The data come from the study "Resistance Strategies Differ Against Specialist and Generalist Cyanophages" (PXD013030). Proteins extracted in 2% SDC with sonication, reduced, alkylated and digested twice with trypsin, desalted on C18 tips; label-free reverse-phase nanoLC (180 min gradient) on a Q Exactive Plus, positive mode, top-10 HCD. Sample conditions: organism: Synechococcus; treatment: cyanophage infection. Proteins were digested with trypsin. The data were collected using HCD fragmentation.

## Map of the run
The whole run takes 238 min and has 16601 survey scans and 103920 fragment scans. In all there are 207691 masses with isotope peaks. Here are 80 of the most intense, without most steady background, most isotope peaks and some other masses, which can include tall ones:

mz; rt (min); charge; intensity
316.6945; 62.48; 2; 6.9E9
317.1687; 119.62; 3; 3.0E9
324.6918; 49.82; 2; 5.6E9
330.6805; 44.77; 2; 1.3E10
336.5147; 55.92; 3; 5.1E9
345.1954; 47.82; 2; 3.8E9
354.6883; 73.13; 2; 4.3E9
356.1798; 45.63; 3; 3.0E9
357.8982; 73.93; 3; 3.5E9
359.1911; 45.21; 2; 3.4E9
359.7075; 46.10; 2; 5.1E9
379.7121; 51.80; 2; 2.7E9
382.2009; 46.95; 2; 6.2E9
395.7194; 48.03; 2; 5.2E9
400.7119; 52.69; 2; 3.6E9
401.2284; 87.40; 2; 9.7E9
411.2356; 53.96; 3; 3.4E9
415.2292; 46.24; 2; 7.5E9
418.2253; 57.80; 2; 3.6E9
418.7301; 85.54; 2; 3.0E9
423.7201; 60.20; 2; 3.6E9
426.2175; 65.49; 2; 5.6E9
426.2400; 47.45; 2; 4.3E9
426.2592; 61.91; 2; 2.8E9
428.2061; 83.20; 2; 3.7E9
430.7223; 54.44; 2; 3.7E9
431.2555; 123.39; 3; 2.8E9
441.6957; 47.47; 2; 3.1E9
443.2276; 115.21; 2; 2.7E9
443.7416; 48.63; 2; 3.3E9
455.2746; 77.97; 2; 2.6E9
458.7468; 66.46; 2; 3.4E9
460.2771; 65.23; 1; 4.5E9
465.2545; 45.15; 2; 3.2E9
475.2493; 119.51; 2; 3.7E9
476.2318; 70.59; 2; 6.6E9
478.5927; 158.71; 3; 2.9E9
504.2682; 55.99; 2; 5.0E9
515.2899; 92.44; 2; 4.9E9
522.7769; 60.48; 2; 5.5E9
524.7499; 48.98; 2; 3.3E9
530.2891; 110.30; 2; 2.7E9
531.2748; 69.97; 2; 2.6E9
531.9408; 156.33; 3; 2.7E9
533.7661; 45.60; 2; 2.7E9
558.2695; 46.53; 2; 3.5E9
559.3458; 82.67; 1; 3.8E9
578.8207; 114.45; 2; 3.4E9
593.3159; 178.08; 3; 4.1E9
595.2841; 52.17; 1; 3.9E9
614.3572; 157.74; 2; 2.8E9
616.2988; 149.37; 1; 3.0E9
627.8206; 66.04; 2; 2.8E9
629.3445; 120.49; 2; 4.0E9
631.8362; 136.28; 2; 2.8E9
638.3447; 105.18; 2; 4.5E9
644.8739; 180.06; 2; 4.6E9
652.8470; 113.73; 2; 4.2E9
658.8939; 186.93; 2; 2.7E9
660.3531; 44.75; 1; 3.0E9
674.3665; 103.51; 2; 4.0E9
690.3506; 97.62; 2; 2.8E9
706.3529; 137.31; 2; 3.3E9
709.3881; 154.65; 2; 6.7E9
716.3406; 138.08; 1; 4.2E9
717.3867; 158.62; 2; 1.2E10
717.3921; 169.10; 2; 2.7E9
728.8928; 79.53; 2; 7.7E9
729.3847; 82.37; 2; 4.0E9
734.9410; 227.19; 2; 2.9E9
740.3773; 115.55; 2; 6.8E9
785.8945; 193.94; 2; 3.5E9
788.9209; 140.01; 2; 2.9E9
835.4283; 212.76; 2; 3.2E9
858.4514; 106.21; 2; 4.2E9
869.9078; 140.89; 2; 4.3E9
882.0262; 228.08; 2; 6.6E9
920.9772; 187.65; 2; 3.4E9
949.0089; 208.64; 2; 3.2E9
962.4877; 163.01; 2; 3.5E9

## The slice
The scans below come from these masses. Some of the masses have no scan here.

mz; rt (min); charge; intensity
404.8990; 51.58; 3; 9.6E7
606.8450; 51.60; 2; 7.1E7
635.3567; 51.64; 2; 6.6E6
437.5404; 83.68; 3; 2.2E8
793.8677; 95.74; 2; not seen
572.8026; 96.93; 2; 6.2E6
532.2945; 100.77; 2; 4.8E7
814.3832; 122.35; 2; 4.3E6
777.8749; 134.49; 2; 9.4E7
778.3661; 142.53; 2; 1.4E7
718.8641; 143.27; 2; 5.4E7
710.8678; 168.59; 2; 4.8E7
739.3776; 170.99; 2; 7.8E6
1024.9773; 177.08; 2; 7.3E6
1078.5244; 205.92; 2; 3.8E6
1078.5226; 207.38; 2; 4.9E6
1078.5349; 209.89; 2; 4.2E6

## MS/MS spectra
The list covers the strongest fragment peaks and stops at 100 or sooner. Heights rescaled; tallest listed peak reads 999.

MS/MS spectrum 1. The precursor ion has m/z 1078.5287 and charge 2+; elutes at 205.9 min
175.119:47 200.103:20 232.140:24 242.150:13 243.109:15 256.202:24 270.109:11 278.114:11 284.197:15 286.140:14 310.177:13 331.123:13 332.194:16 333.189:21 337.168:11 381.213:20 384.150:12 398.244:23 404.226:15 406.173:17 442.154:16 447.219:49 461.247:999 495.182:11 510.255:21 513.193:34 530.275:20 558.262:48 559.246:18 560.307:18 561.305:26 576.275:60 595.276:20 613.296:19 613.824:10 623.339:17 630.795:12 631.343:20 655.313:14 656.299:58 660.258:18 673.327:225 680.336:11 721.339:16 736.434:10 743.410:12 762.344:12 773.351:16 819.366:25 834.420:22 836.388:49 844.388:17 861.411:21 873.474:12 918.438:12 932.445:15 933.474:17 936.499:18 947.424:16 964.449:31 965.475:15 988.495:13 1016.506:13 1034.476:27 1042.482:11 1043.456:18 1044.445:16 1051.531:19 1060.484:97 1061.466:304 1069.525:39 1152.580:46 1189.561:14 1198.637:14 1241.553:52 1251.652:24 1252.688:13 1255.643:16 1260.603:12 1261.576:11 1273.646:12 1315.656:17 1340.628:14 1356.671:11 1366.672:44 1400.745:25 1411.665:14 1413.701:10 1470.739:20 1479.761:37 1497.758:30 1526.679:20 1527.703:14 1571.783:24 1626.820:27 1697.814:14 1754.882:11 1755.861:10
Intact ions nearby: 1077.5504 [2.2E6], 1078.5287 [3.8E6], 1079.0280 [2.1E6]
Ions assigned:
- y2+ +YK, 310.177
- y3+ +A, 381.213
- y4+ +E, 510.255
- y5+ +I, 623.339
- y8+ +AEI, 936.499
- y9+ +D, 1051.531
- y10+ +T, 1152.580
- y11+ +V, 1251.652
- y12+ +D, 1366.672
- y13+ +L, 1479.761
- y14+ +F, 1626.820
- y16+ +GA, 1754.882
- b2+ +QA, 200.103
- b3-NH3+, 270.109
- b4-H2O+, 384.150
- b5-NH3+, 442.154
- b6-NH3+, 513.193
- b7-NH3+, 660.258
- b8-NH3+, 773.351
- prec-H2O++, 1069.525
Peptide call: QASN[+0.9840]GAFLDVTDAEIIEAYK, very likely, 90%

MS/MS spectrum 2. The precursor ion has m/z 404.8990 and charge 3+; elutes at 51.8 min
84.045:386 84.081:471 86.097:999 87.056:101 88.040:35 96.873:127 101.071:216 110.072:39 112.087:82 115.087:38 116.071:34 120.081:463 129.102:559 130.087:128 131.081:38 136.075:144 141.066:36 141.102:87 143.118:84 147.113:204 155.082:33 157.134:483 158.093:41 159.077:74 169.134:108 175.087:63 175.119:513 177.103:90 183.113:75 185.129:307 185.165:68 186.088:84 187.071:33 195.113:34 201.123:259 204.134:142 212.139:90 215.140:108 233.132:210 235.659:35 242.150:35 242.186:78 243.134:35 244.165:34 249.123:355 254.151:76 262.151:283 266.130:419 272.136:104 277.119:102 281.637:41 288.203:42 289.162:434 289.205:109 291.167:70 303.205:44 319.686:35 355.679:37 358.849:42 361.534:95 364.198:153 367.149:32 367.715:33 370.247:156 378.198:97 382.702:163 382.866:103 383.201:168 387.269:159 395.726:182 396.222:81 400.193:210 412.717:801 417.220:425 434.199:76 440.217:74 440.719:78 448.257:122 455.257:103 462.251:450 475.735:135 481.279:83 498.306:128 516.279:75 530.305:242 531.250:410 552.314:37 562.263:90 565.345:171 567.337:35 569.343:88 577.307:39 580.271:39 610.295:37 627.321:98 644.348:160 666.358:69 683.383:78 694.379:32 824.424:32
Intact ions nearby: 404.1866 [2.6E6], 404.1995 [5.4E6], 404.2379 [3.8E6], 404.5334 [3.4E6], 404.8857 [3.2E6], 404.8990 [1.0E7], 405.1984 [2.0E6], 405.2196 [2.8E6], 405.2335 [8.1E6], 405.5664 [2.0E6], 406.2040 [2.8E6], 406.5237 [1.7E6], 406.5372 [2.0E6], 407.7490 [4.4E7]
Ions assigned:
- y1+ +R, 175.119
- y2+ +N, 289.162
- y3+ +Q, 417.220
- y4+ +L, 530.305
- y5+ +N, 644.348
- b2+ +KL, 242.186
- b3+ +Q, 370.247
- b4+ +Q, 498.306
- b5+ +A, 569.343
- b6+ +N, 683.383
- y1-NH3+, 158.093
- y2-NH3+, 272.136
- y3-NH3+, 400.193
- y5-NH3+, 627.321
- b4-NH3+, 481.279
- b5-NH3+, 552.314
- b6-NH3+, 666.358
- immonium Q-NH3, 84.045
- immonium K-NH3, 84.081
- immonium L/I, 86.097
- immonium N, 87.056
- immonium Q, 101.071
- immonium R-NH3, 112.087
Peptide call: KLQQANLQNR, near certain, 99%

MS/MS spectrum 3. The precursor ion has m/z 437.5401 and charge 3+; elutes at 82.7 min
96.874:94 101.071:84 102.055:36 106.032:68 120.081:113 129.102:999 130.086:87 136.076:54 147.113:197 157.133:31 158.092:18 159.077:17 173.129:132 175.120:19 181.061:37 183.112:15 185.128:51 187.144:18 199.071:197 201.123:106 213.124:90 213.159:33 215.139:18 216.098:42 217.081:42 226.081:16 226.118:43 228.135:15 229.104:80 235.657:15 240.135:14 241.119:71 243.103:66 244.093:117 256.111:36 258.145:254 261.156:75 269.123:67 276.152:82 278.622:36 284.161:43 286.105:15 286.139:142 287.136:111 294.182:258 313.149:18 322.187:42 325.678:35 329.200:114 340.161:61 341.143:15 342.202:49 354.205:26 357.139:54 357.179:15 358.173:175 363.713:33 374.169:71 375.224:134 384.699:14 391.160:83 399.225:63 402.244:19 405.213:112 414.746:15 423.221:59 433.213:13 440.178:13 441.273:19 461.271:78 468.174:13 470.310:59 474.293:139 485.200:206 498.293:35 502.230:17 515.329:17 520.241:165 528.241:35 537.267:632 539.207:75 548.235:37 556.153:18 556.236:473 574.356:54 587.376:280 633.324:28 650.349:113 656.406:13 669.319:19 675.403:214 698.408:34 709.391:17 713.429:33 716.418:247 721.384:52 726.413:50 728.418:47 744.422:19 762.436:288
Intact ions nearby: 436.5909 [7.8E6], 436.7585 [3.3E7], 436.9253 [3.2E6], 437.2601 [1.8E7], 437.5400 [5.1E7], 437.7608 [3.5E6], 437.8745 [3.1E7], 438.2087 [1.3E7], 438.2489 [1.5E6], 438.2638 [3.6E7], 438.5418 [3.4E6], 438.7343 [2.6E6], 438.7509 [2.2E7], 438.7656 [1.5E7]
Ions assigned: -
Peptide call: unassigned

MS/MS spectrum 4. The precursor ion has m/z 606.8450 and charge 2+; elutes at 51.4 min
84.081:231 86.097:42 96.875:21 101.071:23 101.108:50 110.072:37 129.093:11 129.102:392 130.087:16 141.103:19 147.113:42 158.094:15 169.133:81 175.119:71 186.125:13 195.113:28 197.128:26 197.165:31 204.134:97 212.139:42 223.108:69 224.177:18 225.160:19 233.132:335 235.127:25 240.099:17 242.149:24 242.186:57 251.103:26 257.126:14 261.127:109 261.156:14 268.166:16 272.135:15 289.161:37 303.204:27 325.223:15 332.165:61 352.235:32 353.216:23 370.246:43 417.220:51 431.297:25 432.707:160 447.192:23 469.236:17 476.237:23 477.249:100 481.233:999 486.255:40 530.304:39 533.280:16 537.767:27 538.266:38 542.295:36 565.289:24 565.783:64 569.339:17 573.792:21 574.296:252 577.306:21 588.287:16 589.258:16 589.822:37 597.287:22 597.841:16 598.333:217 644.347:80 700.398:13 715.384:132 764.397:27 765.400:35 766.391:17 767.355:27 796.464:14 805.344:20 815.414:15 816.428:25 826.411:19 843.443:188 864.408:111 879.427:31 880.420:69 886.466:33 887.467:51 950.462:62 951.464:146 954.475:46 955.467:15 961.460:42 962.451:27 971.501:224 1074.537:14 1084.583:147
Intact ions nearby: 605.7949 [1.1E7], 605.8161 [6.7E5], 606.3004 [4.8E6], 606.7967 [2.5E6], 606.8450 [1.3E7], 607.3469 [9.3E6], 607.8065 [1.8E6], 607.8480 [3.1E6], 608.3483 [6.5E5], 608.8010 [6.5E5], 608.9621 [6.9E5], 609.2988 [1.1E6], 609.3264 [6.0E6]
Same neutral mass as scan 2, in a different charge state and at about the same time. The peaks in common include scan 2's b2+, b3+, b5+, y1+, y2+, y3+, y4+ and y5+.
Ions assigned:
- y1+ +R, 175.119
- y2+ +N, 289.161
- y3+ +Q, 417.220
- y4+ +L, 530.304
- y5+ +N, 644.347
- y6+ +A, 715.384
- y7+ +Q, 843.443
- y8+ +Q, 971.501
- y8++, 486.255
- y9+ +L, 1084.583
- b2+ +KL, 242.186
- b3+ +Q, 370.246
- b5+ +QA, 569.339
- b7+ +NL, 796.464
- y1-NH3+, 158.094
- y2-NH3+, 272.135
- y7-NH3+, 826.411
- y8-NH3+, 954.475
- b2-H2O+, 224.177
- b2-NH3+, 225.160
- b3-H2O+, 352.235
- b3-NH3+, 353.216
- a1+, 101.108
- prec-H2O++, 597.841
- prec-NH3++, 598.333
- immonium K-NH3, 84.081
- immonium L/I, 86.097
- immonium Q, 101.071
Peptide call: KLQQANLQNR, near certain, 99%
Probable second peptide in the scan: M[+15.9949]IADAM[+15.9949]DKVGK (2+), giving y1+ 147.113, y2+ 204.134, b2+ 261.127, y3+ 303.204, b3+ 332.165, y4+ 431.297, b4+ 447.192, y7+ 764.397, y8+ 879.427, y9+ 950.462

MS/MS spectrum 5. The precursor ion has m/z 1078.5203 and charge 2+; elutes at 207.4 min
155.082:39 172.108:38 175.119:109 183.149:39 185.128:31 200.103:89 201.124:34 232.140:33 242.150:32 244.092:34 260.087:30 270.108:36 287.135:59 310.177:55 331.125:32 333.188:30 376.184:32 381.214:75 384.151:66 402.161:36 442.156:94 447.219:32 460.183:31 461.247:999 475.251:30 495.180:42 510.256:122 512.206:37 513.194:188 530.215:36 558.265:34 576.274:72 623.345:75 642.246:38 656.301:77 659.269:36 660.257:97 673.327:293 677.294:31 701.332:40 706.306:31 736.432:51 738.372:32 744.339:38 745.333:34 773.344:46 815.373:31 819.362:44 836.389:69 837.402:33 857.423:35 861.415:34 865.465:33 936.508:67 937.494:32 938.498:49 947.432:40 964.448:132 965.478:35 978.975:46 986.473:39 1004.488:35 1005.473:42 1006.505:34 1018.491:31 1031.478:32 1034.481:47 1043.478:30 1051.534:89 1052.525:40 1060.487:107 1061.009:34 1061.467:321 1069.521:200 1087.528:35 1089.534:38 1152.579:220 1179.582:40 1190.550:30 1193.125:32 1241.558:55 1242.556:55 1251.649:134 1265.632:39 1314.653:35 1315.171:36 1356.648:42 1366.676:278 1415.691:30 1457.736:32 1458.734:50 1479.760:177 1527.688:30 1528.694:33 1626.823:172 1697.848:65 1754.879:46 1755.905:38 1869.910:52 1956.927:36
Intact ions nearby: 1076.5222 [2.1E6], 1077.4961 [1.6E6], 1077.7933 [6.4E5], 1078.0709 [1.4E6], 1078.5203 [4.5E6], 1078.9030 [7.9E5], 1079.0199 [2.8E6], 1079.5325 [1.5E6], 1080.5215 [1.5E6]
Same precursor as scan 1. Recurring here: scan 1's y8+, y9+, y10+, y11+, y12+, y13+, y14+ and y16+.
Ions assigned:
- y2+ +YK, 310.177
- y3+ +A, 381.214
- y4+ +E, 510.256
- y5+ +I, 623.345
- y6+ +I, 736.432
- y7+ +E, 865.465
- y8+ +A, 936.508
- y9+ +D, 1051.534
- y10+ +T, 1152.579
- y11+ +V, 1251.649
- y12+ +D, 1366.676
- y13+ +L, 1479.760
- y14+ +F, 1626.823
- y15+ +A, 1697.848
- y16+ +G, 1754.879
- y17+ +N[+0.9840], 1869.910
- y18+ +S, 1956.927
- y18++, 978.975
- b2+ +QA, 200.103
- b3+ +S, 287.135
- b4+ +N[+0.9840], 402.161
- b6+ +GA, 530.215
- b7+ +F, 677.294
- y19-H2O++, 1005.473
- b3-NH3+, 270.108
- b4-H2O+, 384.151
- b5-NH3+, 442.156
- b6-H2O+, 512.206
- b6-NH3+, 513.194
- b7-H2O+, 659.269
- b7-NH3+, 660.257
- b8-NH3+, 773.344
- b10-H2O+, 986.473
- a2+, 172.108
- prec-H2O++, 1069.521
- internal-VT, 201.124
- internal-N[+0.9840]GA, 244.092
- internal-SN[+0.9840]G, 260.087
- internal-ASN[+0.9840]G, 331.125
Peptide call: QASN[+0.9840]GAFLDVTDAEIIEAYK, near certain, 99%

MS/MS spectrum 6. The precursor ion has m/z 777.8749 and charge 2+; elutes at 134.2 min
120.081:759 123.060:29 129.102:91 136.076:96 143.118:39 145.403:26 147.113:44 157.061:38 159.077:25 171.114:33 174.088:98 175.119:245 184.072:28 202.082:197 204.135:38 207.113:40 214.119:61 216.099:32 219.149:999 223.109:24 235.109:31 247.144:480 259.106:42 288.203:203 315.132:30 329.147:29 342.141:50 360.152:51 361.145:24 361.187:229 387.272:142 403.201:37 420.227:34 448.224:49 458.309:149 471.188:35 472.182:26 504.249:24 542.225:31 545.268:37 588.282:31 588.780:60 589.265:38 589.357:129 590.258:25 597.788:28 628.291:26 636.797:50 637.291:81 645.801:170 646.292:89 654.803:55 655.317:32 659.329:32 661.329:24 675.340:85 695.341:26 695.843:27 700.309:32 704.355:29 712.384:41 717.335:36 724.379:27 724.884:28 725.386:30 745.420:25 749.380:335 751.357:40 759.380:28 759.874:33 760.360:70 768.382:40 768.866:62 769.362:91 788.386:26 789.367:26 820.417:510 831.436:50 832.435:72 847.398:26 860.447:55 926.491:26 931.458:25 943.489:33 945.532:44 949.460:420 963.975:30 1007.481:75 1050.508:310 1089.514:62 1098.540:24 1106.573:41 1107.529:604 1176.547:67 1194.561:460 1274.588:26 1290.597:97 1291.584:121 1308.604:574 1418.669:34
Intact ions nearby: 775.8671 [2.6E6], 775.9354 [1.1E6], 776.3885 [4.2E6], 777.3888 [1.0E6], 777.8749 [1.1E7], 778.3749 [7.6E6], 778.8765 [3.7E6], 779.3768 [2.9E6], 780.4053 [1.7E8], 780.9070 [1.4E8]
Ions assigned:
- y1+ +R, 175.119
- y2+ +L, 288.203
- y3+ +V, 387.272
- y4+ +A, 458.309
- y6+ +C[+57.0215]M, 749.380
- y7+ +A, 820.417
- y8+ +E, 949.460
- y9+ +T, 1050.508
- y10+ +G, 1107.529
- y11+ +S, 1194.561
- y11++, 597.788
- y12+ +N, 1308.604
- y12++, 654.803
- b2+ +FV, 247.144
- b3+ +N, 361.187
- y8-H2O+, 931.458
- y10-H2O+, 1089.514
- y10-H2O++, 545.268
- y11-H2O+, 1176.547
- y11-H2O++, 588.780
- y12-H2O+, 1290.597
- y12-NH3+, 1291.584
- y12-H2O++, 645.801
- y12-NH3++, 646.292
- y13-H2O++, 695.341
- b6-H2O+, 588.282
- b6-NH3+, 589.265
- a2+, 219.149
- prec-H2O++, 768.866
- prec-NH3++, 769.362
- internal-AV-CO, 143.118
- internal-GT, 159.077
- internal-AV, 171.114
- internal-NS-CO, 174.088
- internal-NS-H2O, 184.072
- internal-NS, 202.082
- internal-VN, 214.119
- internal-NSG, 259.106
- internal-NSGT, 360.152
- immonium F, 120.081
- y13-H2O++ 13C, 695.843
Peptide call: FVNSGTEAC[+57.0215]MAVLR, near certain, 99%

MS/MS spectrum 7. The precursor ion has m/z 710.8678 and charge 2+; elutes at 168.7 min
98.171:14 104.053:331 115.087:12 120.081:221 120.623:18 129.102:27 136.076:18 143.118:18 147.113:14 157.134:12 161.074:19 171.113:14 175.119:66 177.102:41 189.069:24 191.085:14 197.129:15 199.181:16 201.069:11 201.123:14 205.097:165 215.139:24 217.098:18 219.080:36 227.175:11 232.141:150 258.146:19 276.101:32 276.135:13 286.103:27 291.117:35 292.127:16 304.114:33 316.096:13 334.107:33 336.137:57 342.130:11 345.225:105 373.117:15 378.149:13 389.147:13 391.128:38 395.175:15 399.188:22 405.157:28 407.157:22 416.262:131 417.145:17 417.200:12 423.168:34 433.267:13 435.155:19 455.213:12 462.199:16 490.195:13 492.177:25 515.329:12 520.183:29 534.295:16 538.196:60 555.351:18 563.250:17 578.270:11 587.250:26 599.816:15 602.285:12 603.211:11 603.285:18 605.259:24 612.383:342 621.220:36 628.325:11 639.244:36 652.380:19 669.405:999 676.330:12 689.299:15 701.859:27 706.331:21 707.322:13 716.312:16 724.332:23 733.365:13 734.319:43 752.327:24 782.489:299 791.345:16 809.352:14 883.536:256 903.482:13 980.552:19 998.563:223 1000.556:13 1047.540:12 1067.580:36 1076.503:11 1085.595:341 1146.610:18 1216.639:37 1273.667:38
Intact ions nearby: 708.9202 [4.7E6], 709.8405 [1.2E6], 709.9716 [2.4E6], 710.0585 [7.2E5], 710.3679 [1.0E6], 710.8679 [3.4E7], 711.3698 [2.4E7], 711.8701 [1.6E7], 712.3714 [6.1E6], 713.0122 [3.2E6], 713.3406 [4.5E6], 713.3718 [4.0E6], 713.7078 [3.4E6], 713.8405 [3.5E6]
Ions assigned:
- y1+ +R, 175.119
- y2+ +G, 232.141
- y3+ +L, 345.225
- y4+ +A, 416.262
- y5+ +V, 515.329
- y6+ +P, 612.383
- y7+ +G, 669.405
- y8+ +L, 782.489
- y9+ +T, 883.536
- y10+ +D, 998.563
- y11+ +S, 1085.595
- y12+ +M, 1216.639
- y13+ +G, 1273.667
- b2+ +FG, 205.097
- b3+ +M, 336.137
- b4+ +S, 423.168
- b5+ +D, 538.196
- b6+ +T, 639.244
- b7+ +L, 752.327
- b8+ +G, 809.352
- b11+ +PVA, 1076.503
- y7-NH3+, 652.380
- y9-H2O++, 433.267
- y10-H2O+, 980.552
- y11-H2O+, 1067.580
- y11-H2O++, 534.295
- y12-H2O++, 599.816
- y13-H2O++, 628.325
- b4-H2O+, 405.157
- b5-H2O+, 520.183
- b7-H2O+, 734.319
- b8-H2O+, 791.345
- a2+, 177.102
- a4+, 395.175
- a7+, 724.332
- prec-H2O++, 701.859
- internal-LG-CO, 143.118
- internal-GM-CO, 161.074
- internal-LG, 171.113
- internal-GM, 189.069
- internal-MS-CO, 191.085
- internal-PV, 197.129
- internal-MS-H2O, 201.069
- internal-TL, 215.139
- internal-MS, 219.080
- internal-GMS, 276.101
- internal-SDT-H2O, 286.103
- internal-SDT, 304.114
- internal-MSD-H2O, 316.096
- internal-MSD, 334.107
- internal-GMSD, 391.128
- internal-SDTL, 417.200
- internal-MSDT, 435.155
- immonium M, 104.053
- immonium F, 120.081
Peptide call: FGMSDTLGPVALGR, near certain, 99%

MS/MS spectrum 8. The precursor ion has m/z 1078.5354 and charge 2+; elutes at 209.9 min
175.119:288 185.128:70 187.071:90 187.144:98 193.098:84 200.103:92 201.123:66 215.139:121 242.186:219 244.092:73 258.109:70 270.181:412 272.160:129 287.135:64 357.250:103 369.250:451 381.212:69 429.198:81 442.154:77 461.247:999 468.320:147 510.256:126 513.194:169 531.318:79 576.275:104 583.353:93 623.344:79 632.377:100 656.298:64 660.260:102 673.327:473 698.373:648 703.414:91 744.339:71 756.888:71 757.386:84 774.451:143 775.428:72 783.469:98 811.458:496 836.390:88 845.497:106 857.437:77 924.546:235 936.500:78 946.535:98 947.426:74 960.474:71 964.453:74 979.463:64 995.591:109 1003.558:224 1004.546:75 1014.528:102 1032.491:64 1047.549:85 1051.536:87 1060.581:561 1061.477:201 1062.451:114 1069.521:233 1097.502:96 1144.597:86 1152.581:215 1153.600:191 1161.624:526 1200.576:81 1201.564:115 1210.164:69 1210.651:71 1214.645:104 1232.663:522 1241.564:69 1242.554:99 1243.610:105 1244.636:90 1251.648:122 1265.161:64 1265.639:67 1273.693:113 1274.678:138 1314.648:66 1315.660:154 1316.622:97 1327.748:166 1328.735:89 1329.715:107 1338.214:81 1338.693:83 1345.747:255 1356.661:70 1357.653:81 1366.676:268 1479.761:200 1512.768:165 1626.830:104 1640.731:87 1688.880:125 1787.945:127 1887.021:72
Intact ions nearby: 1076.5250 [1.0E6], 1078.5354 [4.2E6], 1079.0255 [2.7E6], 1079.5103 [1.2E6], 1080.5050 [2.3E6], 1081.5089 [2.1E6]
Same precursor as scan 1, but 4 min later. The peaks in common include that scan's y5+, y8+, y9+, y10+, y11+, y12+, y13+ and y14+.
Ions assigned:
- y3+ +AYK, 381.212
- y4+ +E, 510.256
- y5+ +I, 623.344
- y8+ +AEI, 936.500
- y9+ +D, 1051.536
- y10+ +T, 1152.581
- y11+ +V, 1251.648
- y12+ +D, 1366.676
- y13+ +L, 1479.761
- y14+ +F, 1626.830
- b2+ +QA, 200.103
- b3+ +S, 287.135
- b5-NH3+, 442.154
- b6-NH3+, 513.194
- b7-NH3+, 660.260
- prec-H2O++, 1069.521
Peptide call: QASN[+0.9840]GAFLDVTDAEIIEAYK, very likely, 90%

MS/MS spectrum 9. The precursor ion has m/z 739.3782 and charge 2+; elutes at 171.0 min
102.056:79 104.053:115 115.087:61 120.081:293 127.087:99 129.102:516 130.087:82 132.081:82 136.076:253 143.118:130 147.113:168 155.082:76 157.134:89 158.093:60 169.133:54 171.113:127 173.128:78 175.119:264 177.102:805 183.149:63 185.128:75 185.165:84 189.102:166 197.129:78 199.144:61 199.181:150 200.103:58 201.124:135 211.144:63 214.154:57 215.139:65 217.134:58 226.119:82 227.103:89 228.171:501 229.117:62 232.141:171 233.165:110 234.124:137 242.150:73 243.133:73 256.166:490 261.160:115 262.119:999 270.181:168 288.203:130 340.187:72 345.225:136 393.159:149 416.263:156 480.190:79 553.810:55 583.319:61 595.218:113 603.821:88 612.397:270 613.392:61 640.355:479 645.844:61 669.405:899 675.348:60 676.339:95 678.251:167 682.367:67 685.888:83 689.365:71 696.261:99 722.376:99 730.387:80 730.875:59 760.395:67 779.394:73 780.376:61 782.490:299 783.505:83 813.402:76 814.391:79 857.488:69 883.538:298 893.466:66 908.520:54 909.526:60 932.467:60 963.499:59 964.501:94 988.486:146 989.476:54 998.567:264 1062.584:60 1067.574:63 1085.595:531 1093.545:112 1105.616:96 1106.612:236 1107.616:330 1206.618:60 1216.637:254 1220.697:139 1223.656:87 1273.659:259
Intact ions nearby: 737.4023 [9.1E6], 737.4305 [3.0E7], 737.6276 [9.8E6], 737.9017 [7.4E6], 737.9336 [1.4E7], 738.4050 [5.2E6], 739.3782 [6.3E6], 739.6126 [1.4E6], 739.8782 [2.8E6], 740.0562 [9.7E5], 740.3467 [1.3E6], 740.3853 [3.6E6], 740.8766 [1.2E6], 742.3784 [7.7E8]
Against scan 7, this peptide measures about 57.02 Da heavier. The peaks in common include scan 7's y4+, y7+, y8+, y9+, y10+, y11+, y12+ and y13+. Moved by the same mass: scan 7's b2+ to 262.119, b3+ to 393.159, b4+ to 480.190, b5+ to 595.218, b6+ to 696.261.
Ions assigned:
- y1+ +R, 175.119
- y2+ +G, 232.141
- y3+ +L, 345.225
- y4+ +A, 416.263
- y7+ +GPV, 669.405
- y8+ +L, 782.490
- y9+ +T, 883.538
- y10+ +D, 998.567
- y11+ +S, 1085.595
- y12+ +M, 1216.637
- y13+ +G, 1273.659
- b2+ +[+57.0215]-FG, 262.119
- b3+ +M, 393.159
- b4+ +S, 480.190
- b5+ +D, 595.218
- b6+ +T, 696.261
- y1-NH3+, 158.093
- b6-H2O+, 678.251
- a1+, 177.102
- a2+, 234.124
- internal-GP-CO, 127.087
- internal-LG-CO, 143.118
- internal-GP, 155.082
- internal-AL-CO, 157.134
- internal-PV-CO, 169.133
- internal-LG, 171.113
- internal-AL, 185.128
- internal-PV, 197.129
- internal-TL, 215.139
- internal-ALG, 242.150
- immonium M, 104.053
- immonium F, 120.081
Peptide call: [+57.0215]-FGMSDTLGPVALGR, very likely, 85% or anything else, long shot, 15%

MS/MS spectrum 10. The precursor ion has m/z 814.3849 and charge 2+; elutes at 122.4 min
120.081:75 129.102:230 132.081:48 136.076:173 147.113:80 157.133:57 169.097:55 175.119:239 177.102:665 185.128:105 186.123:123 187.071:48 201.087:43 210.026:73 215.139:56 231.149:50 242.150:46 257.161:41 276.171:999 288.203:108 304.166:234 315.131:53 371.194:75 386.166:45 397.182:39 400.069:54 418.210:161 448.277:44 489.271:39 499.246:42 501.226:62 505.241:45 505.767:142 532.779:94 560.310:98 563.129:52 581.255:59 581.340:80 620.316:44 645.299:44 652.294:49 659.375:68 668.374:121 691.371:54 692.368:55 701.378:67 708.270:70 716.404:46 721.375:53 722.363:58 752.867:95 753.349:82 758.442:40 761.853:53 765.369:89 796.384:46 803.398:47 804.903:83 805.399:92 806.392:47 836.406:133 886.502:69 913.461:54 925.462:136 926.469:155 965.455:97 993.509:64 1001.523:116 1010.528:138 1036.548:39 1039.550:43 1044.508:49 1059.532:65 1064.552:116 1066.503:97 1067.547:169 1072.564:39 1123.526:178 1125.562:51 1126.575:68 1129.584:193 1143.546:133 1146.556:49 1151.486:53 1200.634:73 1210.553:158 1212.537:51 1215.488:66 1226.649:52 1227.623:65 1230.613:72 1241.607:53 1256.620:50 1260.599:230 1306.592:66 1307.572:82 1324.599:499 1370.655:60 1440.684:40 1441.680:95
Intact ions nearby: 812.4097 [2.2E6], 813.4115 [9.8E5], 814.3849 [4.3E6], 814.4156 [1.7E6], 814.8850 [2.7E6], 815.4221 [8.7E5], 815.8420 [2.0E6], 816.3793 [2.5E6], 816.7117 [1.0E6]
Against scan 6, this peptide measures about 73.02 Da heavier. Recurring here: scan 6's y1+ and y2+. Moved by the same mass: that scan's y9+ to 1123.526 (y10+ here).
Ions assigned:
- y1+ +R, 175.119
- y2+ +L, 288.203
- y6+, 765.369
- y7+ +A, 836.406
- y8+ +E, 965.455
- y9+ +T, 1066.503
- y10+ +G, 1123.526
- y11+ +S, 1210.553
- y12+ +N, 1324.599
- b2+ +[+57.0215]-FV, 304.166
- b3+ +N, 418.210
- b4+ +S, 505.241
- y6-CH4SO+, 701.378
- y10-CH4SO+, 1059.532
- y11-CH4SO+, 1146.556
- y12-CH4SO+, 1260.599
- y12-H2O+, 1306.592
- y12-NH3+, 1307.572
- b6-H2O+, 645.299
- a1+, 177.102
- a2+, 276.171
- immonium F, 120.081
Peptide call: [+57.0215]-FVNSGTEAC[+57.0215]M[+15.9949]AVLR, likely, 65% or anything else, long shot, 35%

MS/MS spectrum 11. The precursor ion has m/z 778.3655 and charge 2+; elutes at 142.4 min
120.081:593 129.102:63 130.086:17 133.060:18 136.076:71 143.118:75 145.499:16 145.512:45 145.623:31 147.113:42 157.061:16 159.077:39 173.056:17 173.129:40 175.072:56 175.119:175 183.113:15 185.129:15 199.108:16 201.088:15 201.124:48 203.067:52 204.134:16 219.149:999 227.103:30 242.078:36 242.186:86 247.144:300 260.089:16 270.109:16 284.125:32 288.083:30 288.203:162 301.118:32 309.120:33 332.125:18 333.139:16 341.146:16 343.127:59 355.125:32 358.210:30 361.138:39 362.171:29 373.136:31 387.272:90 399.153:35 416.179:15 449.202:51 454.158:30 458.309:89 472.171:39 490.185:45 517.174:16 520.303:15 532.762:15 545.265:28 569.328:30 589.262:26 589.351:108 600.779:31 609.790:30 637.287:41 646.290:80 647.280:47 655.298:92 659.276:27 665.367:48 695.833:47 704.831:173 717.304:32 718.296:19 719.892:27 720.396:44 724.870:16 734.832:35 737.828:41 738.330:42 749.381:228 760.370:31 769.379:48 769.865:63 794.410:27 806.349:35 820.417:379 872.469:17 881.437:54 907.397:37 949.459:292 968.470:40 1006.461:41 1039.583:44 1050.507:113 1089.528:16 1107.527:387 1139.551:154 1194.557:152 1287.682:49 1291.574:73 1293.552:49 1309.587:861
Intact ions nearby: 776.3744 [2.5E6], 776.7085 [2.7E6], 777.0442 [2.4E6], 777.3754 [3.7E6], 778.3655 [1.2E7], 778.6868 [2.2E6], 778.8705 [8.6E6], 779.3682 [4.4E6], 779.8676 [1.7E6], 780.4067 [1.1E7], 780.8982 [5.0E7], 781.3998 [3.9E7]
Relative to scan 6, this peptide measures about 0.98 Da heavier. The peaks in common include scan 6's y3+, y4+, y6+, y7+, y8+, y9+, y10+ and y11+. Moved by the same mass, divided by the ion's charge: scan 6's b3+ to 362.171, y12+ to 1309.587, y12++ to 655.298.
Ions assigned:
- y1+ +R, 175.119
- y2+ +L, 288.203
- y3+ +V, 387.272
- y4+ +A, 458.309
- y5+ +M, 589.351
- y6+ +C[+57.0215], 749.381
- y7+ +A, 820.417
- y8+ +E, 949.459
- y9+ +T, 1050.507
- y10+ +G, 1107.527
- y11+ +S, 1194.557
- y12+ +N[+0.9840], 1309.587
- y12++, 655.298
- y13++ +V, 704.831
- b2+ +FV, 247.144
- b3+ +N[+0.9840], 362.171
- b4+ +S, 449.202
- y10-H2O+, 1089.528
- y10-H2O++, 545.265
- y12-H2O+, 1291.574
- y12-H2O++, 646.290
- y13-H2O++, 695.833
- b6-H2O+, 589.262
- a2+, 219.149
- internal-GT, 159.077
- internal-N[+0.9840]S-CO, 175.072
- internal-EA, 201.088
- internal-N[+0.9840]S, 203.067
- internal-N[+0.9840]SG-H2O, 242.078
- internal-N[+0.9840]SG, 260.089
- internal-N[+0.9840]SGT, 361.138
- immonium F, 120.081
Peptide call: FVN[+0.9840]SGTEAC[+57.0215]MAVLR, near certain, 99%

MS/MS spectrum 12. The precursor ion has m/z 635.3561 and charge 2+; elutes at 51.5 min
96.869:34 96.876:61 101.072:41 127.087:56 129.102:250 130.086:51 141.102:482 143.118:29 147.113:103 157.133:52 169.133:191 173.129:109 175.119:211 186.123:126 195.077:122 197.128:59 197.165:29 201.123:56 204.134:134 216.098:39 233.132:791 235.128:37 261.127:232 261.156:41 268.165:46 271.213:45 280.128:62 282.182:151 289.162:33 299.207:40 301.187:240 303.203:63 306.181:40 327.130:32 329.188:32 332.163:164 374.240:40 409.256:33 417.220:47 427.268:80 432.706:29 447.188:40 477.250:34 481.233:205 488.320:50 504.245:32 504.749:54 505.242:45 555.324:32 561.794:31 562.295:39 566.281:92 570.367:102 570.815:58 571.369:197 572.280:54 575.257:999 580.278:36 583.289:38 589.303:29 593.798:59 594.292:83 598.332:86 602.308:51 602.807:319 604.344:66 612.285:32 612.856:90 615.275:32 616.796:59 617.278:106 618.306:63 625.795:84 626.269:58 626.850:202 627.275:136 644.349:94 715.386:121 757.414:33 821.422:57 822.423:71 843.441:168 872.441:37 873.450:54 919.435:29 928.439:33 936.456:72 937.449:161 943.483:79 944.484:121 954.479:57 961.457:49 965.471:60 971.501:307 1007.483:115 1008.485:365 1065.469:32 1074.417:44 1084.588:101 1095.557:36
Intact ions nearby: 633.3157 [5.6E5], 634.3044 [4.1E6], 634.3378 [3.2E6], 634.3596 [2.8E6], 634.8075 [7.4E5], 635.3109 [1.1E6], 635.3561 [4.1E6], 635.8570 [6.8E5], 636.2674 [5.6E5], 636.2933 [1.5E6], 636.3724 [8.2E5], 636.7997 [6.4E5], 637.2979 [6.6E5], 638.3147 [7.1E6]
Relative to scan 4, this peptide measures about 57.02 Da heavier. Recurring here: that scan's y1+, y2+, y3+, y5+, y6+, y7+, y8+ and y9+. Shifted by that mass: scan 4's b2+ to 299.207, b3+ to 427.268.
Ions assigned:
- y1+ +R, 175.119
- y2+ +N, 289.162
- y3+ +Q, 417.220
- y5+ +NL, 644.349
- y6+ +A, 715.386
- y7+ +Q, 843.441
- y8+ +Q, 971.501
- y9+ +L, 1084.588
- b2+ +K[+57.0215]L, 299.207
- b3+ +Q, 427.268
- b4+ +Q, 555.324
- y8-NH3+, 954.479
- b2-NH3+, 282.182
- b3-H2O+, 409.256
- a2+, 271.213
- immonium Q, 101.072
Peptide call: K[+57.0215]LQQANLQNR, likely, 65% or [+57.0215]-KLQQANLQNR, long shot, 25%
Localization is not certain.

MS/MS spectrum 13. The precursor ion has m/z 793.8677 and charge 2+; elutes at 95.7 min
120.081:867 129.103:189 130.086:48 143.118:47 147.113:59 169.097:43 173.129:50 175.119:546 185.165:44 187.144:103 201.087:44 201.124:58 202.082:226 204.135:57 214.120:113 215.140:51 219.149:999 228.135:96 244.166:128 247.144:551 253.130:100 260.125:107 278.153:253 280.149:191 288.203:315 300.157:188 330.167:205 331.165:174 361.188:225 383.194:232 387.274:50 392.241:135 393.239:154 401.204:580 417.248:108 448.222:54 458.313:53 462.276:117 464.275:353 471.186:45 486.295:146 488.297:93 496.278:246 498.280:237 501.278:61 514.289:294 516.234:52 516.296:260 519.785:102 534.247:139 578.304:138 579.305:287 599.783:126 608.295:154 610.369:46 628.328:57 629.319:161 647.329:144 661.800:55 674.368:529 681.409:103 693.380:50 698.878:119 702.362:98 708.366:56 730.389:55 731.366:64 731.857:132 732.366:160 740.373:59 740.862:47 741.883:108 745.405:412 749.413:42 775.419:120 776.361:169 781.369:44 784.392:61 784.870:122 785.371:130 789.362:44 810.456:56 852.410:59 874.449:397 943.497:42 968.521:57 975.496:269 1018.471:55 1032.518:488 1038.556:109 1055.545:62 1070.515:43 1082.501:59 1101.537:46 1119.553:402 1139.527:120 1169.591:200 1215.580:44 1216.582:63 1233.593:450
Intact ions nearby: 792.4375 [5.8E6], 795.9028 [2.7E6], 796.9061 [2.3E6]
Compared with scan 6, the neutral mass is about 31.99 Da heavier. Shared peaks include scan 6's b2+, b3+, y1+, y2+, y3+ and y4+. Moved by the same mass: scan 6's y6+ to 781.369, y7+ to 852.410, y9+ to 1082.501, y10+ to 1139.527.
Ions assigned:
- y1+ +R, 175.119
- y2+ +L, 288.203
- y3+ +V, 387.274
- y4+ +A, 458.313
- y6+ +C[+57.0215]M[+31.9898], 781.369
- y7+ +A, 852.410
- y9+ +TE, 1082.501
- y10+ +G, 1139.527
- b2+ +FV, 247.144
- b3+ +N, 361.188
- b4+ +S, 448.222
- y12-H2O++, 661.800
- a2+, 219.149
- prec-H2O++, 784.870
- immonium F, 120.081
- prec-H2O++ 13C, 785.371
Peptide call: FVNSGTEAC[+57.0215]M[+31.9898]AVLR, very likely, 90%

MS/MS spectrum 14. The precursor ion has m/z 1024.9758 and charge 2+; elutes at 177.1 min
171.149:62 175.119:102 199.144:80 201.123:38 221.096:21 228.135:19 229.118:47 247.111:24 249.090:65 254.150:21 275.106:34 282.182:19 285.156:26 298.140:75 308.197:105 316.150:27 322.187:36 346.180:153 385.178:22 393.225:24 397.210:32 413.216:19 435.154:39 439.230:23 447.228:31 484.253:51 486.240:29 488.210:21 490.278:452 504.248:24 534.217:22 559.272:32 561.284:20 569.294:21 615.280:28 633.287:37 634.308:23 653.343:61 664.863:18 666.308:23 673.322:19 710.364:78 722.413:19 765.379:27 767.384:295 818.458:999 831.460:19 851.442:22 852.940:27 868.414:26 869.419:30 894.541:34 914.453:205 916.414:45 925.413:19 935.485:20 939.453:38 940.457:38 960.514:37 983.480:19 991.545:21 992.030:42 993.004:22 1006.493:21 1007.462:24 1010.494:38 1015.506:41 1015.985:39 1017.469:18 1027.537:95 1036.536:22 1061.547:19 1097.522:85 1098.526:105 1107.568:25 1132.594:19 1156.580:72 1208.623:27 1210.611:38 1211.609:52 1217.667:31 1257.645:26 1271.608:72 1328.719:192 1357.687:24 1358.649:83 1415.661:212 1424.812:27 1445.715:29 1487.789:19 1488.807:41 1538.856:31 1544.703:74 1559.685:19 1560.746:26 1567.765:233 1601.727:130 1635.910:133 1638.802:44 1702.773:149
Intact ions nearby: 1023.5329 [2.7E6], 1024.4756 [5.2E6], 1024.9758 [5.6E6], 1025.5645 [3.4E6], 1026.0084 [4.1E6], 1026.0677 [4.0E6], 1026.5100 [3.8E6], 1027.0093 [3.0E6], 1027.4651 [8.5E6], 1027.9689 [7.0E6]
Ions assigned:
- y1+ +R, 175.119
- y2+ +F, 322.187
- y3+ +A, 393.225
- y4+ +P, 490.278
- y5+ +Y, 653.343
- y6+ +G, 710.364
- y7+ +G, 767.384
- y8+ +F, 914.453
- y9+ +L, 1027.537
- y10+ +E, 1156.580
- y11+ +D, 1271.608
- y12+ +S, 1358.649
- y13+ +G, 1415.661
- y14+ +E, 1544.703
- y15+ +G, 1601.727
- y16+ +T, 1702.773
- y17++ +M[+15.9949], 925.413
- b2+ +VV, 199.144
- b3+ +M[+15.9949], 346.180
- b4+ +T, 447.228
- b5+ +G, 504.248
- b6+ +E, 633.287
- b3-CH4SO+, 282.182
- b5-H2O+, 486.240
- b6-CH4SO+, 569.294
- b6-H2O+, 615.280
- a2+, 171.149
- internal-M[+15.9949]T-CO, 221.096
- internal-VM[+15.9949], 247.111
- internal-M[+15.9949]T, 249.090
- internal-M[+15.9949]TGE, 435.154
Peptide call: VVM[+15.9949]TGEGSDELFGGYPAFR via the M+1 peak, near certain, 99%

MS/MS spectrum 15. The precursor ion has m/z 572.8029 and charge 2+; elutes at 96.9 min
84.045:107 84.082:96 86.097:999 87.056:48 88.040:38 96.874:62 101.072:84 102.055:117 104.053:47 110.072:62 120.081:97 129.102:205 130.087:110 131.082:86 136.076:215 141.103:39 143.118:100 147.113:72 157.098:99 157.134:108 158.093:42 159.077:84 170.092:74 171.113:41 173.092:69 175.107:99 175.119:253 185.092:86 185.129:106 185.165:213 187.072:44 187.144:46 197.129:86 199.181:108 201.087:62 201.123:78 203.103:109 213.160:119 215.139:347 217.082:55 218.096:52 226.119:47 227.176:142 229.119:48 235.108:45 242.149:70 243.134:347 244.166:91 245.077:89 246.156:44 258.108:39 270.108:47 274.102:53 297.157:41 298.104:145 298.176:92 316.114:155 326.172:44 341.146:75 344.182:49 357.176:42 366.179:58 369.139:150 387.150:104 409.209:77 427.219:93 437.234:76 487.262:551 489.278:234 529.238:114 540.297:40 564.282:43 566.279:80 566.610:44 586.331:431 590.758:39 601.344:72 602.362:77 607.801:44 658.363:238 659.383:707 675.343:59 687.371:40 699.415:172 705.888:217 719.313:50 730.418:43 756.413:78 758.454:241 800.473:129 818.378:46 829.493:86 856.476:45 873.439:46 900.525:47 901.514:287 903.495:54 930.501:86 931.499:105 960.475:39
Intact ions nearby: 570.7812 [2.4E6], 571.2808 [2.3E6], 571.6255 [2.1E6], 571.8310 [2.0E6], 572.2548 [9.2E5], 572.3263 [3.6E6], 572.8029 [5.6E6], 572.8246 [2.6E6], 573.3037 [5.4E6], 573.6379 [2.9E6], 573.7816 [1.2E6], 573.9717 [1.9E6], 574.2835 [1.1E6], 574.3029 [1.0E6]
Ions assigned:
- y1+ +R, 175.119
- y2+ +A, 246.156
- y5+ +GSV, 489.278
- y6+ +I, 602.362
- y7+ +G, 659.383
- y8+ +V, 758.454
- y9+ +A, 829.493
- y10+ +A, 900.525
- b2+ +ED, 245.077
- b3+ +A, 316.114
- b4+ +A, 387.150
- y1-NH3+, 158.093
- b3-H2O+, 298.104
- b4-H2O+, 369.139
- a1+, 102.055
- a2+, 217.082
- internal-AAV, 242.149
- internal-DAA, 258.108
- internal-DAAV, 357.176
- immonium E-H2O, 84.045
- immonium L/I, 86.097
- immonium D, 88.040
Peptide call: EDAAVGIGSVAR, near certain, 99%

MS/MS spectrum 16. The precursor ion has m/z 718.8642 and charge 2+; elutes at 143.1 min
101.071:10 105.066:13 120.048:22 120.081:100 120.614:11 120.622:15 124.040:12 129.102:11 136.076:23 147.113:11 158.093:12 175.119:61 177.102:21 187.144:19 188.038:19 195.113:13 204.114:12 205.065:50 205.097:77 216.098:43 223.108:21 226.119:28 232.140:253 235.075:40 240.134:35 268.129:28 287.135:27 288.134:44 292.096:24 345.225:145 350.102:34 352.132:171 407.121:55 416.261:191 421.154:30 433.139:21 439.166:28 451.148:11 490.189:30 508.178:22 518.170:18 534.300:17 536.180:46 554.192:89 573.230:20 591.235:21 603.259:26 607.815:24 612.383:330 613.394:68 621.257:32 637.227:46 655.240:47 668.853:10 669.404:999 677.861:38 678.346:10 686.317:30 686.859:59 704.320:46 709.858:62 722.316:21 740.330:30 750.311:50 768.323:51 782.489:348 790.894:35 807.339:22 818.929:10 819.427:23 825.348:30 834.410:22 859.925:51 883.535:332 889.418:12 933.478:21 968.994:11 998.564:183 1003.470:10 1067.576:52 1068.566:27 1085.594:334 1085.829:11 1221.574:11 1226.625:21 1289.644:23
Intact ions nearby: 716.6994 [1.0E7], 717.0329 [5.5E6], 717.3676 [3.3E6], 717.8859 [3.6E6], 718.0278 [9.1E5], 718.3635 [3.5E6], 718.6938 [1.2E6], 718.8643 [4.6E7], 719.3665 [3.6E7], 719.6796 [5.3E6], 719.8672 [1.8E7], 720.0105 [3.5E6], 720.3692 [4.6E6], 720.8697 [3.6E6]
Relative to scan 7, the neutral mass is about 15.99 Da heavier. The peaks in common include that scan's y3+, y4+, y6+, y7+, y8+, y9+, y10+ and y11+. Moved by the same mass: that scan's b3+ to 352.132, b4+ to 439.166, b5+ to 554.192, b6+ to 655.240, b7+ to 768.323.
Ions assigned:
- y1+ +R, 175.119
- y2+ +G, 232.140
- y3+ +L, 345.225
- y4+ +A, 416.261
- y6+ +PV, 612.383
- y7+ +G, 669.404
- y8+ +L, 782.489
- y9+ +T, 883.535
- y10+ +D, 998.564
- y11+ +S, 1085.594
- y13+ +GM[+15.9949], 1289.644
- b2+ +FG, 205.097
- b3+ +M[+15.9949], 352.132
- b4+ +S, 439.166
- b5+ +D, 554.192
- b6+ +T, 655.240
- b7+ +L, 768.323
- b8+ +G, 825.348
- y1-NH3+, 158.093
- y11-H2O+, 1067.576
- y11-NH3+, 1068.566
- y11-H2O++, 534.300
- y12-H2O++, 607.815
- b3-CH4SO+, 288.134
- b4-H2O+, 421.154
- b5-H2O+, 536.180
- b6-H2O+, 637.227
- b7-CH4SO+, 704.320
- b7-H2O+, 750.311
- b8-H2O+, 807.339
- a2+, 177.102
- a7+, 740.330
- prec-H2O++, 709.858
- internal-GM[+15.9949], 205.065
- internal-M[+15.9949]S, 235.075
- internal-GM[+15.9949]S, 292.096
- internal-M[+15.9949]SD, 350.102
- internal-GM[+15.9949]SD, 407.121
- internal-M[+15.9949]SDT, 451.148
- immonium F, 120.081
Peptide call: FGM[+15.9949]SDTLGPVALGR, near certain, 99%

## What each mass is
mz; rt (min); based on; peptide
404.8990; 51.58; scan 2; KLQQANLQNR
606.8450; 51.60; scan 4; KLQQANLQNR
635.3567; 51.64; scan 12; K[+57.0215]LQQANLQNR (site uncertain)
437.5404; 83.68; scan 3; unassigned
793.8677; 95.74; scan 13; FVNSGTEAC[+57.0215]M[+31.9898]AVLR
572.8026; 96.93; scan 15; EDAAVGIGSVAR
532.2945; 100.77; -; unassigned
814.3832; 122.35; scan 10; [+57.0215]-FVNSGTEAC[+57.0215]M[+15.9949]AVLR (uncertain)
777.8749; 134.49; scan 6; FVNSGTEAC[+57.0215]MAVLR
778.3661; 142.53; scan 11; FVN[+0.9840]SGTEAC[+57.0215]MAVLR
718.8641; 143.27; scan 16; FGM[+15.9949]SDTLGPVALGR
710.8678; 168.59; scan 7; FGMSDTLGPVALGR
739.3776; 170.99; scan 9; [+57.0215]-FGMSDTLGPVALGR
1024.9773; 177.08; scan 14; VVM[+15.9949]TGEGSDELFGGYPAFR via the M+1 peak
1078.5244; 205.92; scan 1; QASN[+0.9840]GAFLDVTDAEIIEAYK
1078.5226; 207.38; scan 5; QASN[+0.9840]GAFLDVTDAEIIEAYK
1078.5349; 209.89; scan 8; QASN[+0.9840]GAFLDVTDAEIIEAYK